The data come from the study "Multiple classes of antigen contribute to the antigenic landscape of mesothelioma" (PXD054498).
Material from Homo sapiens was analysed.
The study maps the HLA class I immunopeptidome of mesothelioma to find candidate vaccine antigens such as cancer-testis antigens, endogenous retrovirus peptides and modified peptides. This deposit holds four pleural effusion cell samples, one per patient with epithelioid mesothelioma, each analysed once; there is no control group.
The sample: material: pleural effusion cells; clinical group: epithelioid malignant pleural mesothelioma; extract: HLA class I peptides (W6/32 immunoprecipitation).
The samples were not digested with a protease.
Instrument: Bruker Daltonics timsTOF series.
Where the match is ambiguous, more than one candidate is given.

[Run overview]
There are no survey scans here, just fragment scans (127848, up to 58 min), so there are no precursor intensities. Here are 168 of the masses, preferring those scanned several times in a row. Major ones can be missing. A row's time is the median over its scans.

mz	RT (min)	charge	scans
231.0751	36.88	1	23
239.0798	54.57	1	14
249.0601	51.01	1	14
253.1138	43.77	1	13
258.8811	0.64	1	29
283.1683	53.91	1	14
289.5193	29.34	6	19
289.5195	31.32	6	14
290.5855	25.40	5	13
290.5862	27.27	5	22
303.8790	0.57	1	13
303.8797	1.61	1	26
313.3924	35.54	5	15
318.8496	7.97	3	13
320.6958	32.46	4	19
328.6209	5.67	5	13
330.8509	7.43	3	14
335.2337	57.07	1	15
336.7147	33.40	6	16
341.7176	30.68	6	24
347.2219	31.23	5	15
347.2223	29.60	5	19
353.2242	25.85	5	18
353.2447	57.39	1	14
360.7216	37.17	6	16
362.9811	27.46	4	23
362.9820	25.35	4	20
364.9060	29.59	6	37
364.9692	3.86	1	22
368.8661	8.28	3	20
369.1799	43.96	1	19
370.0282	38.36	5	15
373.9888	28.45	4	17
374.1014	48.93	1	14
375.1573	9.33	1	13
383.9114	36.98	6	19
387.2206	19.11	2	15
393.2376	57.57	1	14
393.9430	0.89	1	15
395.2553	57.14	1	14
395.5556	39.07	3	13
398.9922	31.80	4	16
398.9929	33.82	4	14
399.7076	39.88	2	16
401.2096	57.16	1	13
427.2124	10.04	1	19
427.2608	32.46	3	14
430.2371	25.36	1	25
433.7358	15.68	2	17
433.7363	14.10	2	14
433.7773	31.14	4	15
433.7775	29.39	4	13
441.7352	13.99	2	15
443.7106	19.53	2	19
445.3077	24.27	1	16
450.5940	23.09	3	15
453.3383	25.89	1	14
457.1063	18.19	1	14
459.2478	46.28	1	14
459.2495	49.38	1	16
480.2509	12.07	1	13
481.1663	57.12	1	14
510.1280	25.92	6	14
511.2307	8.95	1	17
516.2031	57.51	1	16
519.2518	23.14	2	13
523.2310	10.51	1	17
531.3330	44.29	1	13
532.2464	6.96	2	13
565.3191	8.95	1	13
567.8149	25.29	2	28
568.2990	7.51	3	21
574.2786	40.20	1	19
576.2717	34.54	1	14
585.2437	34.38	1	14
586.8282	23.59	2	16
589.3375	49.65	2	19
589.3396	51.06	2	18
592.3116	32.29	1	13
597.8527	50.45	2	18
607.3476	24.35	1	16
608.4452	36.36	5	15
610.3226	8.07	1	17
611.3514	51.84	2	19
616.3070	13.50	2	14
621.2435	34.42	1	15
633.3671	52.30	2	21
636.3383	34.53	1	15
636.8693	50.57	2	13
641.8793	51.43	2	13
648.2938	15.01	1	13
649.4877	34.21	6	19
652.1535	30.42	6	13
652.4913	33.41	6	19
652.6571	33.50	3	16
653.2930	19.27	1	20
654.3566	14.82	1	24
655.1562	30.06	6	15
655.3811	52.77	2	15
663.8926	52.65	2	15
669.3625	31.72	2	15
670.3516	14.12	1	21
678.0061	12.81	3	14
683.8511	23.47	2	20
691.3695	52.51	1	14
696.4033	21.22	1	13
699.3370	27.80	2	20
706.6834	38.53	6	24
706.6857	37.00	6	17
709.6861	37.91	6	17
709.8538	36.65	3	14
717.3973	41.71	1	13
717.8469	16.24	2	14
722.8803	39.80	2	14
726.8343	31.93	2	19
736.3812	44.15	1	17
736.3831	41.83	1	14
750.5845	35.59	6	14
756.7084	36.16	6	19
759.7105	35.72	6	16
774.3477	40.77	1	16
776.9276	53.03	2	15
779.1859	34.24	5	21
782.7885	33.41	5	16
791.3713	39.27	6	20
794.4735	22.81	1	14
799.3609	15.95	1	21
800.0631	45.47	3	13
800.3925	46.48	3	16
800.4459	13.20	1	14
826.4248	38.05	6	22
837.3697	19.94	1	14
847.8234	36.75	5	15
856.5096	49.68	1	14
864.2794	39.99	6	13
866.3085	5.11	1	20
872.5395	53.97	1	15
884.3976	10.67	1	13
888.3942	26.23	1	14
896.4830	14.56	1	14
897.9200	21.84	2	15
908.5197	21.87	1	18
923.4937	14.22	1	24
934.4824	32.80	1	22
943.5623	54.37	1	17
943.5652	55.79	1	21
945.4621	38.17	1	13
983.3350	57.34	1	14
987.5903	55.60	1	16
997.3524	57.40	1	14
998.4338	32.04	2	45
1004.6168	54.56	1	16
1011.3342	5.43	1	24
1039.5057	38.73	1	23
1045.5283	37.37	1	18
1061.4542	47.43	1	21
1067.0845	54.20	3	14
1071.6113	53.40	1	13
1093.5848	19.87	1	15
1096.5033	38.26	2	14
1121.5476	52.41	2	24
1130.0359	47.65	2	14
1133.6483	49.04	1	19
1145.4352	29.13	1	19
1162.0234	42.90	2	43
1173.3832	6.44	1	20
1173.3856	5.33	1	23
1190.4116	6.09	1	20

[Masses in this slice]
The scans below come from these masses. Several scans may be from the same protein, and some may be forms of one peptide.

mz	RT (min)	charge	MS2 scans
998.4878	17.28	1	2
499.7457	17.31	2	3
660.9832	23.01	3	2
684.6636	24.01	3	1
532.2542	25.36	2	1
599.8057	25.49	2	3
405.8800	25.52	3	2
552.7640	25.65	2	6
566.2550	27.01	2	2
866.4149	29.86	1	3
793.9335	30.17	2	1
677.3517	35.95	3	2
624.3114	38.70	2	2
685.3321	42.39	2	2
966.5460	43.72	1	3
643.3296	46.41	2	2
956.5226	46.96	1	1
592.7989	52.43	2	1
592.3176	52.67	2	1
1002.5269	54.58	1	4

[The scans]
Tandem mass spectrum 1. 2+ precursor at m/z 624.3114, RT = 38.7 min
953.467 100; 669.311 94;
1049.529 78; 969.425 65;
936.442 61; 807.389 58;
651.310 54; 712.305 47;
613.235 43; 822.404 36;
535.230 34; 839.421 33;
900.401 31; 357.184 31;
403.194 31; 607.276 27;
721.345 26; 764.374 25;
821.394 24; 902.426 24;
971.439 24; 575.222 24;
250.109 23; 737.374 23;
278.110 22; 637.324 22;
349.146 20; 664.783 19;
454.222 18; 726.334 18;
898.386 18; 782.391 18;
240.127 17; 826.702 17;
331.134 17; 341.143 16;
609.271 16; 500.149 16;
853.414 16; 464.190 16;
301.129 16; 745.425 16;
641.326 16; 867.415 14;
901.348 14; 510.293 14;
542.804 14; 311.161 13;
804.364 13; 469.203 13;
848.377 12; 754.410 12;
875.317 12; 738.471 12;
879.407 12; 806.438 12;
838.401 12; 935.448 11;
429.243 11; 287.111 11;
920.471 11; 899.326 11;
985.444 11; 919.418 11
Peak assignments: y7+ (822.40), y8+ +P (919.42), b6+ (669.31), b7+ +I (782.39), b8+ +G (839.42), b9+ +N (953.47), y7-H2O+ (804.36), y8-NH3+ (902.43), b3-H2O+ (311.16), b6-H2O+ (651.31), b7-H2O+ (764.37), b8-H2O+ (821.39), b9-H2O+ (935.45), b9-NH3+ (936.44), b10-NH3+ (1049.53), a6+ (641.33), a7+ (754.41), int. PEN (341.14), int. LPEN (454.22)
Matches:
* QSLPENIGNLY (confidence 99%)
From: Leucine-rich repeat-containing protein 1 (LRRC1, Q9BTT6)
Further peaks fit a co-eluting peptide: NYAWVYYHM (2+), giving b2+ (278.11), y2+ (287.11), b3+ (349.15), b4+ (535.23), y4+ (613.24), y5+ (712.31), y6+ (898.39), y7+ (969.43)

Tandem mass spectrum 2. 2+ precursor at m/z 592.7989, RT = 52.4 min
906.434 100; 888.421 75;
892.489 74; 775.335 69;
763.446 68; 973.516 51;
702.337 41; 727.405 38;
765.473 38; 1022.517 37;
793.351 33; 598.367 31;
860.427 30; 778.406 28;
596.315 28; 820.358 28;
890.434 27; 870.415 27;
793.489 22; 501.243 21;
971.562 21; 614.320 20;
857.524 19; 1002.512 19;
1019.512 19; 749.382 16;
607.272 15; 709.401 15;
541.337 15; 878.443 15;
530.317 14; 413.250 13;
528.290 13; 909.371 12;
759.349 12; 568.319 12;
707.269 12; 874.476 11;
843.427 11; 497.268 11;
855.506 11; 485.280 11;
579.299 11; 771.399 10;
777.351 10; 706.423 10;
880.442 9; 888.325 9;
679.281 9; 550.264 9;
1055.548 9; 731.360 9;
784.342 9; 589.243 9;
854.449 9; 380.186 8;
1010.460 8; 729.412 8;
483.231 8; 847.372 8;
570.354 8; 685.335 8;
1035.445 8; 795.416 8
Peak assignments: y5+ (706.42), y6+ +G (763.45), y7+ +E (892.49), y8+ +Y (1055.55), y8++ (528.29), b5+ (607.27), b6+ +W (793.35), b7+ +L (906.43), b8+ +L (1019.51), y7-H2O+ (874.48), b6-H2O+ (775.34), b7-H2O+ (888.42), a7+ (878.44), int. WLL (413.25), int. GKWL (485.28), int. EGKW (501.24)
Matches:
* EYEGKWLLF (confidence 99%)
From: Ubiquitin carboxyl-terminal hydrolase 1 (USP1, O94782)

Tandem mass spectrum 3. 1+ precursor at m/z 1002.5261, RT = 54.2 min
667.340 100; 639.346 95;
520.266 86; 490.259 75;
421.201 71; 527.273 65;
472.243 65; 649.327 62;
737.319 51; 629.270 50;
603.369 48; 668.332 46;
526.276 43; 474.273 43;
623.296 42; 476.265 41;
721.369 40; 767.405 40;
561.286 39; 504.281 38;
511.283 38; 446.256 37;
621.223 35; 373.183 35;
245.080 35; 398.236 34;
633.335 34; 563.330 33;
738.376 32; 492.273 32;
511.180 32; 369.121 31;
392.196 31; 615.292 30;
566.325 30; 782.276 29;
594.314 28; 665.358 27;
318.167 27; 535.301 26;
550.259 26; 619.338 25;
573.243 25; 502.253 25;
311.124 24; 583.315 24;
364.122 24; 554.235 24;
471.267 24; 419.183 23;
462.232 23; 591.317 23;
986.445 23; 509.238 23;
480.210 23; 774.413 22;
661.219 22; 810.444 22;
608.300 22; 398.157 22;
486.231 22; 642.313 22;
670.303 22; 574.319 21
Peak assignments: y6+ (639.35), b4+ (421.20), b5+ +V (520.27), b6+ +F (667.34), b5-H2O+ (502.25), b6-H2O+ (649.33), b6+ isotope (668.33)
Matches:
* LYSGVFVAF (confidence 99%)
From: V-type proton ATPase 21 kDa proteolipid subunit c'' (ATP6V0B, Q99437)

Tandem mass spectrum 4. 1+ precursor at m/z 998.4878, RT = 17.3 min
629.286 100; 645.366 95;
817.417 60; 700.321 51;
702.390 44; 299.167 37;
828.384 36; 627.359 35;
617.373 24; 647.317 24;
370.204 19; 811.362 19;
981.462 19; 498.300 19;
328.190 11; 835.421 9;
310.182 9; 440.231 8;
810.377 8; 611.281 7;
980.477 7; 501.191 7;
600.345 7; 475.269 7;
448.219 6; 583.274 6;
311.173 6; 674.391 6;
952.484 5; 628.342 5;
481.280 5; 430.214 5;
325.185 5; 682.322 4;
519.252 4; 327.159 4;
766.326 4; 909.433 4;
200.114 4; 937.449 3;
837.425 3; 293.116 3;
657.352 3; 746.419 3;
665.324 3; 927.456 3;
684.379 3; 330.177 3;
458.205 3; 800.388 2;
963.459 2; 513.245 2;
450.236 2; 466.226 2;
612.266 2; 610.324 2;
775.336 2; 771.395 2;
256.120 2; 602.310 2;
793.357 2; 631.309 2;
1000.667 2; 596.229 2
Peak assignments: y4+ (501.19), y5+ +K (629.29), y6+ +A (700.32), y7+ +Q (828.38), y8+ +V (927.46), b3+ +AVQ (299.17), b4+ +A (370.20), b5+ +K (498.30), b6+ +F (645.37), b7+ +G (702.39), b8+ +D (817.42), y5-H2O+ (611.28), y5-NH3+ (612.27), y6-H2O+ (682.32), y7-H2O+ (810.38), y7-NH3+ (811.36), y8-H2O+ (909.43), b5-NH3+ (481.28), b6-H2O+ (627.36), b6-NH3+ (628.34), b7-H2O+ (684.38), b8-NH3+ (800.39), a6+ (617.37), a7+ (674.39), precursor-H2O+ (980.48), precursor-NH3+ (981.46), int. QAK (328.19), int. KFGD (448.22), int. QAKF (475.27)
Matches:
* AVQAKFGDY (confidence 99%)
From: Ezrin (EZR, P15311)

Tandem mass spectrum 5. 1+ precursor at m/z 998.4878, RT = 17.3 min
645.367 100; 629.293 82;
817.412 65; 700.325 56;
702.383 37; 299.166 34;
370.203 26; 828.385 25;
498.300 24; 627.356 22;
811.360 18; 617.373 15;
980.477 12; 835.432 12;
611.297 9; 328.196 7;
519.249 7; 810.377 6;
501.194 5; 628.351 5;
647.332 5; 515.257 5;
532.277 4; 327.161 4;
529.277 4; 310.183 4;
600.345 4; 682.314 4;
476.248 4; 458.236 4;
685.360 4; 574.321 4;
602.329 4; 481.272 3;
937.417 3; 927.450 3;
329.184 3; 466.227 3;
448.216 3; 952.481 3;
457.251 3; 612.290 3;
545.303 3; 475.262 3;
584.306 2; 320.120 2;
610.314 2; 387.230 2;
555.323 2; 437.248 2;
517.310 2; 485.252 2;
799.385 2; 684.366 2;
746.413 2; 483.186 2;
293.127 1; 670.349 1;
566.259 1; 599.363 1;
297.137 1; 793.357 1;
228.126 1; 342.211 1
Same precursor as scan 4 and at about the same time. Shared peaks include scan 4's b6+, b7+, b8+, y4+, y5+, y6+, y7+ and y8+.
Peak assignments: y4+ (501.19), y5+ +K (629.29), y6+ +A (700.33), y7+ +Q (828.39), y8+ +V (927.45), b3+ +AVQ (299.17), b4+ +A (370.20), b5+ +K (498.30), b6+ +F (645.37), b7+ +G (702.38), b8+ +D (817.41), y4-H2O+ (483.19), y6-H2O+ (682.31), y7-H2O+ (810.38), y7-NH3+ (811.36), b5-NH3+ (481.27), b6-H2O+ (627.36), b6-NH3+ (628.35), b7-H2O+ (684.37), b7-NH3+ (685.36), a4+ (342.21), a6+ (617.37), precursor-H2O+ (980.48), int. FGD (320.12), int. QAK (328.20), int. KFGD (448.22), int. QAKF (475.26)
Matches:
* AVQAKFGDY (confidence 99%)
From: Ezrin (EZR, P15311)

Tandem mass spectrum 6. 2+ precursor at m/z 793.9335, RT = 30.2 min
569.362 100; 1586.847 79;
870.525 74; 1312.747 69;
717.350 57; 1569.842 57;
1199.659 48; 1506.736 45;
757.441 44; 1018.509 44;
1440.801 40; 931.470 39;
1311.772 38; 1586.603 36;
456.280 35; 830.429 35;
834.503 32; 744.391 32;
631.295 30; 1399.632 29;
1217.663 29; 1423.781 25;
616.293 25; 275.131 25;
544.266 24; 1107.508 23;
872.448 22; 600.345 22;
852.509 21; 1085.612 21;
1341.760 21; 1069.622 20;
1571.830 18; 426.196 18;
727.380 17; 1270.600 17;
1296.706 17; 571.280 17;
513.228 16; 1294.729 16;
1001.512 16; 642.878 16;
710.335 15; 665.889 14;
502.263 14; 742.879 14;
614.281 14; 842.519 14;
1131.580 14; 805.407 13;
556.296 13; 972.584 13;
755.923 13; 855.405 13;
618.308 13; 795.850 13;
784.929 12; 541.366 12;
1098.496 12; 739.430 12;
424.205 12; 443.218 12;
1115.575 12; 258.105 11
Peak assignments: y2+ +QQ (275.13), y4+ +NI (502.26), y5+ +N (616.29), y6+ +T (717.35), y7+ +I (830.43), y8+ +T (931.47), y9+ +S (1018.51), y10+ +I (1131.58), b4+ (456.28), b5+ +I (569.36), b7+ +ST (757.44), b8+ +I (870.53), b10+ +TN (1085.61), b11+ +N (1199.66), b12+ +I (1312.75), b13+ +Q (1440.80), y2-NH3+ (258.11), b7-H2O+ (739.43), b8-H2O+ (852.51), b12-H2O+ (1294.73), b13-NH3+ (1423.78), a5+ (541.37), a8+ (842.52), precursor-H2O++ (784.93), precursor+ (1586.85), int. ITNN (443.22)
Matches:
* IDKVISTITNNIQQ (confidence 99%)
From: Transforming growth factor-beta-induced protein ig-h3 (TGFBI, Q15582)

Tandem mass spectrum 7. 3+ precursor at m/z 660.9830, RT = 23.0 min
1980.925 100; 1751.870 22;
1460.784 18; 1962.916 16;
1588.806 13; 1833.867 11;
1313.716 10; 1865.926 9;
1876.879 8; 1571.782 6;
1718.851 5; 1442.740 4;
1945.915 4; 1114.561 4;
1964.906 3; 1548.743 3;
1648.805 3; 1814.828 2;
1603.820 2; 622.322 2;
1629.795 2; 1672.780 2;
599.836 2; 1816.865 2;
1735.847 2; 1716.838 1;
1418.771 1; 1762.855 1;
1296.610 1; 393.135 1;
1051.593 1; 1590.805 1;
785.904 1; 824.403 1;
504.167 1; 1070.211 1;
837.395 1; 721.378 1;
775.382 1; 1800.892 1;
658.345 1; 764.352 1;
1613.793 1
Peak assignments: y9+ (1114.56), y11+ +AK (1313.72), y12+ +F (1460.78), y13+ +Q (1588.81), y14+ +Y (1751.87), y15+ +N (1865.93), b3+ +DNY (393.14), b12+ (1548.74), b13++ +V (824.40), b14+ +A (1718.85), b15+ +D (1833.87), y11-NH3+ (1296.61), y12-H2O+ (1442.74), y13-NH3+ (1571.78), y13-H2O++ (785.90), b4-NH3+ (504.17), b13-H2O+ (1629.80), b15-NH3+ (1816.87), precursor+ (1980.93)
Matches:
* DNYQFAKYRSFKVADE (confidence 99%)
From: Ficolin-2 (FCN2, Q15485)

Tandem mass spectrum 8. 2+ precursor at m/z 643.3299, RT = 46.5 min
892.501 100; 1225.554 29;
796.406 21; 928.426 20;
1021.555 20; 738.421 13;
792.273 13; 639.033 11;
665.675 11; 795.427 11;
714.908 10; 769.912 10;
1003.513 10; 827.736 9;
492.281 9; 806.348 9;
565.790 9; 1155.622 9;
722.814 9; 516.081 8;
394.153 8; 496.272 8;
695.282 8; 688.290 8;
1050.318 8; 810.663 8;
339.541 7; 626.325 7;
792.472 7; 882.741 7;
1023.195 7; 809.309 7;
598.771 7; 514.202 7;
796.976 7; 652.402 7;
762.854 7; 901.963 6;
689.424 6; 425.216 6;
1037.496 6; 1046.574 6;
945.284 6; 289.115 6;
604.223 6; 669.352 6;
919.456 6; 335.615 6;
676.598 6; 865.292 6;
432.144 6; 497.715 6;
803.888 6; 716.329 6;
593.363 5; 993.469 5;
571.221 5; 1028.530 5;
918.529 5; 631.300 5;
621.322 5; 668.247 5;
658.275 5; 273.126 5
Peak assignments: y4+ (492.28), y6+ +FV (738.42), y7+ +G (795.43), y8+ +P (892.50), y9+ +E (1021.56), b3+ +TYE (394.15), b6+ +PGF (695.28), y9-H2O+ (1003.51)
Matches:
* TYEPGFVGIRF (confidence 99%)
From: DNA-directed RNA polymerase II subunit RPB9 (POLR2I, P36954)

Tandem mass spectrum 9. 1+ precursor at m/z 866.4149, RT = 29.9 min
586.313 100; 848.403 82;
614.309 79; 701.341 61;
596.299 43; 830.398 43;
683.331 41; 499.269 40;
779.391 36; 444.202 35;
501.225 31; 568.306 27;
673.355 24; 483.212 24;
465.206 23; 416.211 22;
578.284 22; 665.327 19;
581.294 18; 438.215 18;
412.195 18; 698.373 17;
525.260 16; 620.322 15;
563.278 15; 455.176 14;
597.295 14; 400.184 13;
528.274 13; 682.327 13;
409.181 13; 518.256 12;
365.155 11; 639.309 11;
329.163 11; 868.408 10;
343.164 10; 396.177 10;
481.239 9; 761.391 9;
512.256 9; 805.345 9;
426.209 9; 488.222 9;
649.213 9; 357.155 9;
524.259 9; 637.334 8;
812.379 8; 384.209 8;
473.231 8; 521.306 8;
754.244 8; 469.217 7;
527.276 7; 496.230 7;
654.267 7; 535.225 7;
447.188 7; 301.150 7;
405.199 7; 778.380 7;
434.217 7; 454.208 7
Peak assignments: y5+ (524.26), y6+ +G (581.29), y7+ +T (682.33), y8+ +P (779.39), b4+ (343.16), b5+ +T (444.20), b6+ +G (501.23), b7+ +L (614.31), b8+ +S (701.34), y4-H2O+ (405.20), y6-H2O+ (563.28), y8-H2O+ (761.39), b5-H2O+ (426.21), b6-H2O+ (483.21), b7-H2O+ (596.30), b8-H2O+ (683.33), a5+ (416.21), a6+ (473.23), a7+ (586.31), a8+ (673.36), precursor-H2O+ (848.40), int. PTGTGL (527.28), b7-H2O+ isotope (597.30)
Matches:
* SPTGTGLSF (confidence 99%)
From: Small glutamine-rich tetratricopeptide repeat-containing protein beta (SGTB, Q96EQ0)

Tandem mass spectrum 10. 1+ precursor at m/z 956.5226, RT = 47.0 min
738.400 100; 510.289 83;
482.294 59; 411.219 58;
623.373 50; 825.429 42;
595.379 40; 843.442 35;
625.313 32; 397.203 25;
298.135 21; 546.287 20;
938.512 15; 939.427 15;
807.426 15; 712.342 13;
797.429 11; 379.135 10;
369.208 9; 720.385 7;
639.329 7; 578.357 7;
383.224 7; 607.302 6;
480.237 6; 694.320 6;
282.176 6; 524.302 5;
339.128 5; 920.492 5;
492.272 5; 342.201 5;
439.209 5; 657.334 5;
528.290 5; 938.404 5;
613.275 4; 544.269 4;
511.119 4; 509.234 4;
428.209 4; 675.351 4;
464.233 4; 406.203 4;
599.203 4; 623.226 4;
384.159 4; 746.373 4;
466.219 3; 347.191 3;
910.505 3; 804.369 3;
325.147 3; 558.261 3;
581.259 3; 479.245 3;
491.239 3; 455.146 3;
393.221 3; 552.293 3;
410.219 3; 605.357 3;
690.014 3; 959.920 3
Peak assignments: y6+ (675.35), y8+ +PA (843.44), b3+ +LPA (282.18), b4+ +E (411.22), b5+ +V (510.29), b6+ +L (623.37), b7+ +D (738.40), b8+ +S (825.43), y5-H2O+ (528.29), y6-H2O+ (657.33), b5-H2O+ (492.27), b6-H2O+ (605.36), b7-H2O+ (720.39), b8-H2O+ (807.43), a4+ (383.22), a5+ (482.29), a6+ (595.38), a8+ (797.43), precursor-H2O+ (938.51), int. PAE (298.14), int. EVL (342.20), int. PAEV (397.20), int. PAEVLD (625.31)
Matches:
* LPAEVLDSL (confidence 99%)
From: Transforming growth factor-beta-induced protein ig-h3 (TGFBI, Q15582)

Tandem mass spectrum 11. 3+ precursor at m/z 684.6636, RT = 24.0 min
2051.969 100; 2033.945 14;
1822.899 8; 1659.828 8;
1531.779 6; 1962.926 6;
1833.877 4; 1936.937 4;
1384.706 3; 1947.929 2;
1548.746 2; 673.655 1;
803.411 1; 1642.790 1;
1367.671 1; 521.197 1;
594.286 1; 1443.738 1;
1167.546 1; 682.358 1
Against scan 7, the neutral mass is about 71.04 Da heavier. The peaks in common include that scan's b12+ and b15+. Moved by the same mass: scan 7's y13+ to 1659.83 (y14+ here), y14+ to 1822.90 (y15+ here), y15+ to 1936.94 (y16+ here).
Peak assignments: y12+ (1384.71), y13+ +F (1531.78), y14+ +Q (1659.83), y15+ +Y (1822.90), y16+ +N (1936.94), b4+ (521.20), b12+ (1548.75), b15+ +VAD (1833.88), b16+ +E (1962.93), precursor+ (2051.97)
Matches:
* DNYQFAKYRSFKVADEA (confidence 99%)
From: Ficolin-2 (FCN2, Q15485)

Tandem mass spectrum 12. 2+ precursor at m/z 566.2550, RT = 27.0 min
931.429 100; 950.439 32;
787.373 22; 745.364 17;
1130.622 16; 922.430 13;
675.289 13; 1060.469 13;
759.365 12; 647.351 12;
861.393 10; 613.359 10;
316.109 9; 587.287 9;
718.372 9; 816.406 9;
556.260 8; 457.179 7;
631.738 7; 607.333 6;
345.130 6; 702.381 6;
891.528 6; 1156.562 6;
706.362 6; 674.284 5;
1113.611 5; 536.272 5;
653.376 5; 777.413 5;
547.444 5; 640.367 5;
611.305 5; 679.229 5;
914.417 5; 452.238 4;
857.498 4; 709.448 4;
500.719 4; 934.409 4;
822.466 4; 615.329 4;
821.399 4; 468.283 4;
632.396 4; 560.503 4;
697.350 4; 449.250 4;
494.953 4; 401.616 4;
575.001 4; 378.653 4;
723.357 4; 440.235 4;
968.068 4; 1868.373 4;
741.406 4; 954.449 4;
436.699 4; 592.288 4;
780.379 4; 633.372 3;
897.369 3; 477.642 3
Peak assignments: y5+ (745.36), y6+ +A (816.41), y7+ +D (931.43), y8+ +E (1060.47), b3+ +AED (316.11), b6+ +AMR (674.28), b7+ +L (787.37), b8+ +Y (950.44), y7-NH3+ (914.42), a8+ (922.43)
Matches:
* AEDAMRLYY (confidence 99%)
From: DNA-directed RNA polymerase II subunit RPB9 (POLR2I, P36954)

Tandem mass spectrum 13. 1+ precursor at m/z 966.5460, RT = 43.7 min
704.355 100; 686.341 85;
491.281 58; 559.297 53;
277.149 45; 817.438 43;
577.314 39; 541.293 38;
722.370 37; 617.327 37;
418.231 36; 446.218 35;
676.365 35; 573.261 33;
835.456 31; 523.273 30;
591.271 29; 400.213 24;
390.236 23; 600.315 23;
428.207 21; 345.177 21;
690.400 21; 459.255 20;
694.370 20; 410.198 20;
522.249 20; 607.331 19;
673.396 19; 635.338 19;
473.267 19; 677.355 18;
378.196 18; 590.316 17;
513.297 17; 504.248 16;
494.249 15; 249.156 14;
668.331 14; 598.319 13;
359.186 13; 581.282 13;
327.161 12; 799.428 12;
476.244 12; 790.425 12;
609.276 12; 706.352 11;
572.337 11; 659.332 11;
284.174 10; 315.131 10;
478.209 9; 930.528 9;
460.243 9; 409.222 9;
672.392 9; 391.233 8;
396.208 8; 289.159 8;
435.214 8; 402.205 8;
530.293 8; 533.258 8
Peak assignments: y6+ (577.31), y7+ +I (690.40), b2+ +IY (277.15), b3+ +I (390.24), b4+ +T (491.28), b6+ +GS (635.34), b7+ +S (722.37), b8+ +I (835.46), y6-H2O+ (559.30), y7-H2O+ (672.39), b4-H2O+ (473.27), b5-H2O+ (530.29), b6-H2O+ (617.33), b7-H2O+ (704.36), b8-H2O+ (817.44), a2+ (249.16), a7+ (694.37), int. GSSI (345.18), int. ITGS (359.19), int. YIT (378.20), b3+ isotope (391.23)
Matches:
* IYITGSSII (confidence 99%)
From: V-type proton ATPase 21 kDa proteolipid subunit c'' (ATP6V0B, Q99437)

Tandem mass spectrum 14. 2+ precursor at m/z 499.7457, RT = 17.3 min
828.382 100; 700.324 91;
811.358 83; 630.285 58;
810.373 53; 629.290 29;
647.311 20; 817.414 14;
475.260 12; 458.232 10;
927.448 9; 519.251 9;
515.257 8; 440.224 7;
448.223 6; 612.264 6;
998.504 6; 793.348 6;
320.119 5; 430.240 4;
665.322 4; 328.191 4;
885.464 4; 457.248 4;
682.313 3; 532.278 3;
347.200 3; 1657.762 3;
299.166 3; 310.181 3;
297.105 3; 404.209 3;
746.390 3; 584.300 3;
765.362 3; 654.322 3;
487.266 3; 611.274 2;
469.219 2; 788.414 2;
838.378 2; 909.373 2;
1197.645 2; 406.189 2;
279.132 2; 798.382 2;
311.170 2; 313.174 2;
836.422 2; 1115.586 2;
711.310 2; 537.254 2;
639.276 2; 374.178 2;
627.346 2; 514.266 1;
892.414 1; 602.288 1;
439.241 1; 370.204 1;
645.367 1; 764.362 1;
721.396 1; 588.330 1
The same neutral mass as scan 4, in a different charge state and at about the same time. The peaks in common include that scan's b3+, b4+, b6+, b8+, y5+, y6+, y7+ and y8+.
Peak assignments: y2+ +DY (297.11), y5+ +KFG (629.29), y6+ +A (700.32), y7+ +Q (828.38), y8+ +V (927.45), b3+ +AVQ (299.17), b4+ +A (370.20), b6+ +KF (645.37), b8+ +GD (817.41), y5-H2O+ (611.27), y5-NH3+ (612.26), y6-H2O+ (682.31), y7-H2O+ (810.37), y7-NH3+ (811.36), int. FGD (320.12), int. QAK (328.19), int. AKF (347.20), int. QAKF (475.26)
Matches:
* AVQAKFGDY (confidence 99%)
From: Ezrin (EZR, P15311)

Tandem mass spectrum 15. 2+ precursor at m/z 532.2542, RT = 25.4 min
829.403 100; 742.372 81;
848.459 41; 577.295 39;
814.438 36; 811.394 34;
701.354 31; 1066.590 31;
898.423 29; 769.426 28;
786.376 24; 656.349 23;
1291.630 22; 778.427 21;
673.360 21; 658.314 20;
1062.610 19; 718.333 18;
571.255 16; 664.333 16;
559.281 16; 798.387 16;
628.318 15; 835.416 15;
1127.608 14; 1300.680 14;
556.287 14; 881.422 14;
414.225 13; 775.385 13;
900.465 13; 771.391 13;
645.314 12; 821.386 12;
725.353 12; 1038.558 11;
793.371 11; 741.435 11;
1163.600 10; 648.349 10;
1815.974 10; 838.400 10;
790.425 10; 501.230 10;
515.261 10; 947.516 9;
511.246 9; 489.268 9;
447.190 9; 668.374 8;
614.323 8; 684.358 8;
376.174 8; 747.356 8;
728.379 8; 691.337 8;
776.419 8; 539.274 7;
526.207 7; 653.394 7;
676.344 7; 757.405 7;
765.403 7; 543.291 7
Peak assignments: y5+ (645.31), y6+ +P (742.37), y7+ +S (829.40), b7+ (811.39), b8+ +S (898.42), y6-NH3+ (725.35), int. SPKT (414.23), int. PKTYS (577.30)
Matches:
* SFSPKTYSF (confidence 99%)
From: Phosphatidylinositol 4-phosphate 3-kinase C2 domain-containing subunit alpha (PIK3C2A, O00443)

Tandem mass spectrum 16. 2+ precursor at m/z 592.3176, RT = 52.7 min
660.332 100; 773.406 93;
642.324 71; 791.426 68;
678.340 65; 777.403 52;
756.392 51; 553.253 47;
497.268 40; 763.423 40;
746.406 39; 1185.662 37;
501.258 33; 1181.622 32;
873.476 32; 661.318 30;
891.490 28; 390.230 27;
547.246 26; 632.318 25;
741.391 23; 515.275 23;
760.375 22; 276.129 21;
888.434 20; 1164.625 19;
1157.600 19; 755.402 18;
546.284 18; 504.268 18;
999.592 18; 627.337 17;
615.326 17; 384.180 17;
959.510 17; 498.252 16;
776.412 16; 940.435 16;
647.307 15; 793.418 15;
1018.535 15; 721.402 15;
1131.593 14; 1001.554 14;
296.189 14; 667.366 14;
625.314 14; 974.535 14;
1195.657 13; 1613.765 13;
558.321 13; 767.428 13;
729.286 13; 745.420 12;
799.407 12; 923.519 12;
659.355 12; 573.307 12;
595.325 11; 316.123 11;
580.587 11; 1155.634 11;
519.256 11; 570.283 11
Peak assignments: b3+ +IYL (390.23), b4+ +N (504.27), b6+ +SS (678.34), b7+ +L (791.43), b9+ +VQ (1018.54), y2-H2O+ (276.13), b5-H2O+ (573.31), b6-H2O+ (660.33), b6-NH3+ (661.32), b7-H2O+ (773.41), b8-NH3+ (873.48), a7+ (763.42)
Matches:
* IYLNSSLVQF (confidence 85%)
From: Phosphatidylinositol 4-phosphate 3-kinase C2 domain-containing subunit alpha (PIK3C2A, O00443)

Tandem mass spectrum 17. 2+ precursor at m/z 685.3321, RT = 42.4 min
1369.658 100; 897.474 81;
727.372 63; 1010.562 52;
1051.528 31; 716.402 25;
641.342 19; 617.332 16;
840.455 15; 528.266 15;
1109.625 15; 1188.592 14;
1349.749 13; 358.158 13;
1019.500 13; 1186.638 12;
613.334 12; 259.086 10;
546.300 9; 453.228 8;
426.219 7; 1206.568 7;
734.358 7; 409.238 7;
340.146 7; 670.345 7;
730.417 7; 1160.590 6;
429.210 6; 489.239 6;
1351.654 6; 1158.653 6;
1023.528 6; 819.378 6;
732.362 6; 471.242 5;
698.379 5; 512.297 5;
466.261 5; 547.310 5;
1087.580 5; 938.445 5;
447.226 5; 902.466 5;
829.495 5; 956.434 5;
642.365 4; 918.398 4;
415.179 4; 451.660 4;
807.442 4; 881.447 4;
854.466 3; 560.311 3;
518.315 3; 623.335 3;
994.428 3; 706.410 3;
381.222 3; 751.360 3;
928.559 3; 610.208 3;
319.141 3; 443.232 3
Peak assignments: y2+ +HY (319.14), y4+ +GL (489.24), b5+ (734.36), b7+ +FG (938.45), b8+ +L (1051.53), b9+ +H (1188.59), a8+ (1023.53), a9+ (1160.59), precursor+ (1369.66)
Matches:
* REVWYFGLHY (confidence 90%)
From: Ezrin (EZR, P15311)

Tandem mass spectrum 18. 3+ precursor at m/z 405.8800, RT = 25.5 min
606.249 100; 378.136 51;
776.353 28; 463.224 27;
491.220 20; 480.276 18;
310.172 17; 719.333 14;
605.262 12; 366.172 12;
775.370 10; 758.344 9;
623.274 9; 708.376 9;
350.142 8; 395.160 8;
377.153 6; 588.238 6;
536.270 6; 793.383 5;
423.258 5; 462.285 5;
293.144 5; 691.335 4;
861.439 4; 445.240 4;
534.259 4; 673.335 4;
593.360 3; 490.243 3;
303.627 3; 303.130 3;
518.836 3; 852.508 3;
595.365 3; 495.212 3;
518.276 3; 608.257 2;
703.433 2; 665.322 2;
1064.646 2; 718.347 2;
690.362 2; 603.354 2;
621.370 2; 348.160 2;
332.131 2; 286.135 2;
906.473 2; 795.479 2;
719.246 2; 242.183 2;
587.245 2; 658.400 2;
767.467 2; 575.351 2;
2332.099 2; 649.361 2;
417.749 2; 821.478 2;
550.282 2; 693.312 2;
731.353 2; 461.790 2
Peak assignments: y2+ +KY (310.17), y3+ +I (423.26), y4+ +G (480.28), y5+ +L (593.36), y6+ +D (708.38), y7+ +I (821.48), b3+ +QEH (395.16), b5+ +ID (623.27), b7+ +LG (793.38), b8+ +I (906.47), y2-NH3+ (293.14), y6-H2O+ (690.36), y6-NH3+ (691.34), b3-H2O+ (377.15), b3-NH3+ (378.14), b4-H2O+ (490.24), b4-NH3+ (491.22), b5-H2O+ (605.26), b5-NH3+ (606.25), b5-H2O++ (303.13), b5-NH3++ (303.63), b6-H2O+ (718.35), b6-NH3+ (719.33), b7-H2O+ (775.37), b7-NH3+ (776.35), int. IK (242.18), int. DLG (286.14), int. HID (366.17), int. EHID (495.21)
Matches:
* QEHIDLGIKY (confidence 99%)
From: Large ribosomal subunit protein uL5 (RPL11, P62913)

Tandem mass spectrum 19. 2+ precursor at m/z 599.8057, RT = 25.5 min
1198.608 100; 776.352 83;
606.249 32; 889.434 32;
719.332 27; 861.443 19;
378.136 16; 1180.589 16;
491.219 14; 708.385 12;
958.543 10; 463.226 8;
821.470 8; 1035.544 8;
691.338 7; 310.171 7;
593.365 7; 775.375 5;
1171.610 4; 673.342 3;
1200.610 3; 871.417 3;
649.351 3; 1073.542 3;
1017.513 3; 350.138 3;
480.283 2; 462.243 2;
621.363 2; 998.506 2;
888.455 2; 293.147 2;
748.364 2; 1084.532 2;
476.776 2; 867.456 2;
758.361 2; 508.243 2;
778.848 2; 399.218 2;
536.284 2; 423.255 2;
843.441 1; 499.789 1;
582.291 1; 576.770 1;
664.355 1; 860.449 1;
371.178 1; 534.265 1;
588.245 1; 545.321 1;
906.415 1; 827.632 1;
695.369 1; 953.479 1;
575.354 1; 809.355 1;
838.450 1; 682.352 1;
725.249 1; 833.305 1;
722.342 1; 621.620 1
Relative to scan 18, the neutral mass is about 17.02 Da lighter. Shared peaks include that scan's y2+, y3+, y4+, y5+, y6+ and y7+. Moved by the same mass: scan 18's b3+ to 378.14, b5+ to 606.25, b7+ to 776.35, b8+ to 889.43.
Peak assignments: y2+ +KY (310.17), y3+ +I (423.26), y4+ +G (480.28), y5+ +L (593.37), y6+ +D (708.39), y7+ +I (821.47), y8+ +H (958.54), b3+ +[Gln->pyro-Glu]-QEH (378.14), b4+ +I (491.22), b5+ +D (606.25), b6+ +L (719.33), b7+ +G (776.35), b8+ +I (889.43), b9+ +K (1017.51), y2-NH3+ (293.15), b5-H2O+ (588.25), b8-H2O+ (871.42), a3+ (350.14), a4+ (463.23), a6+ (691.34), a7+ (748.36), a8+ (861.44), precursor+ (1198.61), int. IDLG (399.22)
Matches:
* [Gln->pyro-Glu]-QEHIDLGIKY (confidence 99%)
From: Large ribosomal subunit protein uL5 (RPL11, P62913)

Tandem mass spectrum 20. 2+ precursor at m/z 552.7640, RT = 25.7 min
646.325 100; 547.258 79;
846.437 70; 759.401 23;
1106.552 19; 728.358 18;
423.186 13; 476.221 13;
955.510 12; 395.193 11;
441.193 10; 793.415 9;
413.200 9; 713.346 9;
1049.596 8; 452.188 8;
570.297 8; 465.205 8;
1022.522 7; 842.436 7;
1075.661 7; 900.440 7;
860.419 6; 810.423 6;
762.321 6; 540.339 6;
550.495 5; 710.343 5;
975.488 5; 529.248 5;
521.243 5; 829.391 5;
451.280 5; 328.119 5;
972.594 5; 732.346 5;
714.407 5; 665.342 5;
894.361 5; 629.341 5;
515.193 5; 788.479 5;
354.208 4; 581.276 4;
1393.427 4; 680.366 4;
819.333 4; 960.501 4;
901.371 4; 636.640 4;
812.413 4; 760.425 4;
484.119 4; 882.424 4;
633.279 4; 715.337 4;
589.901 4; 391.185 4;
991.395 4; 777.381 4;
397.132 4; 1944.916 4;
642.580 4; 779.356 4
Peak assignments: y3+ +RDW (476.22), y4+ +A (547.26), y5+ +V (646.33), y6+ +L (759.40), y7+ +S (846.44), y8+ +E (975.49), b8+ (900.44), y4-H2O+ (529.25), b4-H2O+ (441.19), b8-H2O+ (882.42)
Matches:
* EESLVARDW (confidence 99%)
From: Zinc finger FYVE domain-containing protein 26 (ZFYVE26, Q68DK2)

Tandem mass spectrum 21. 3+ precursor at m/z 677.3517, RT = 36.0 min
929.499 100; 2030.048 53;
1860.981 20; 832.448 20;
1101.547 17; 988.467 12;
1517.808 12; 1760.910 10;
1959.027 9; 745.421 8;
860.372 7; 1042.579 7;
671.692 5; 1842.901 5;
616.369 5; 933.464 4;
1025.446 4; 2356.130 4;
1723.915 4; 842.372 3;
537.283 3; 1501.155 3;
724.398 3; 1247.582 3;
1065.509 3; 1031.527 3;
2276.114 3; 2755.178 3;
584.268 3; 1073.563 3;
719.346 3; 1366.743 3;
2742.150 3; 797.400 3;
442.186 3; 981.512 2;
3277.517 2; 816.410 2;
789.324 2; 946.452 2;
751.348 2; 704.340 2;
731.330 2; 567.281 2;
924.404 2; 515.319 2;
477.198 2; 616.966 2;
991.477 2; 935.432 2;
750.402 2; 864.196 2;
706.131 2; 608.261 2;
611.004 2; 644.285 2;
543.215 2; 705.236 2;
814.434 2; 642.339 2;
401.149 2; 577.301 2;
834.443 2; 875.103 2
Peak assignments: y4+ (515.32), y5+ +T (616.37), y6+ +E (745.42), y7+ +S (832.45), y8+ +P (929.50), y9+ +I (1042.58), y13+ (1517.81), y15+ +NE (1760.91), y17+ +PT (1959.03), b6+ (584.27), b7+ +F (731.33), b8+ +E (860.37), b9+ +K (988.47), b10+ +I (1101.55), y7-H2O+ (814.43), y13-H2O++ (750.40), b8-H2O+ (842.37), a10+ (1073.56), precursor+ (2030.05), int. PTNE (442.19), int. EAFE (477.20)
Matches:
* APTNEAFEKIPSETLNRI (confidence 99%)
From: Transforming growth factor-beta-induced protein ig-h3 (TGFBI, Q15582)

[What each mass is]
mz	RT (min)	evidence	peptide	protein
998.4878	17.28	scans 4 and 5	AVQAKFGDY	EZR
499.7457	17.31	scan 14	AVQAKFGDY	EZR
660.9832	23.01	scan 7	DNYQFAKYRSFKVADE	FCN2
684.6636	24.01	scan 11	DNYQFAKYRSFKVADEA	FCN2
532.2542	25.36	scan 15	SFSPKTYSF	PIK3C2A
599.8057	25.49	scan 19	[Gln->pyro-Glu]-QEHIDLGIKY	RPL11
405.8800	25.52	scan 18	QEHIDLGIKY	RPL11
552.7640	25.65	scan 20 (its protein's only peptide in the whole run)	EESLVARDW	ZFYVE26 (rests on one peptide)
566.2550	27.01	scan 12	AEDAMRLYY	POLR2I
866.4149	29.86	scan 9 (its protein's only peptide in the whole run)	SPTGTGLSF	SGTB (rests on one peptide)
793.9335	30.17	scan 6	IDKVISTITNNIQQ	TGFBI
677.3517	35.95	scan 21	APTNEAFEKIPSETLNRI	TGFBI
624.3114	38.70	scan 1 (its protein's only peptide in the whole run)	QSLPENIGNLY	LRRC1 (rests on one peptide)
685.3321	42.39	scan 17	REVWYFGLHY	EZR
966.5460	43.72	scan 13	IYITGSSII	ATP6V0B
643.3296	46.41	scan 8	TYEPGFVGIRF	POLR2I
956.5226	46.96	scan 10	LPAEVLDSL	TGFBI
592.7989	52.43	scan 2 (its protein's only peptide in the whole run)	EYEGKWLLF	USP1 (rests on one peptide)
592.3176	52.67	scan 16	IYLNSSLVQF	PIK3C2A
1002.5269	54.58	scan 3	LYSGVFVAF	ATP6V0B

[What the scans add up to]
- Scans 3 and 13: 2 peptides of V-type proton ATPase 21 kDa proteolipid subunit c'' (ATP6V0B, Q99437). These scans cover residues 7-15 and 69-77 of its 205 residues.
- Scans 4, 5, 14 and 17: 2 peptides of Ezrin (EZR, P15311). These scans cover residues 40-49 and 129-137 of its 586 residues.
- Scans 6, 10 and 21: 3 peptides of Transforming growth factor-beta-induced protein ig-h3 (TGFBI, Q15582). These scans cover residues 151-159, 232-245 and 279-296 of its 683 residues.
- Scans 7 and 11: 2 peptides of Ficolin-2 (FCN2, Q15485). These scans cover residues 200-216 of its 313 residues.
- Scans 8 and 12: 2 peptides of DNA-directed RNA polymerase II subunit RPB9 (POLR2I, P36954). These scans cover residues 6-16 and 104-112 of its 125 residues.
- Scans 15 and 16: 2 peptides of Phosphatidylinositol 4-phosphate 3-kinase C2 domain-containing subunit alpha (PIK3C2A, O00443). These scans cover residues 986-995 and 1410-1418 of its 1686 residues.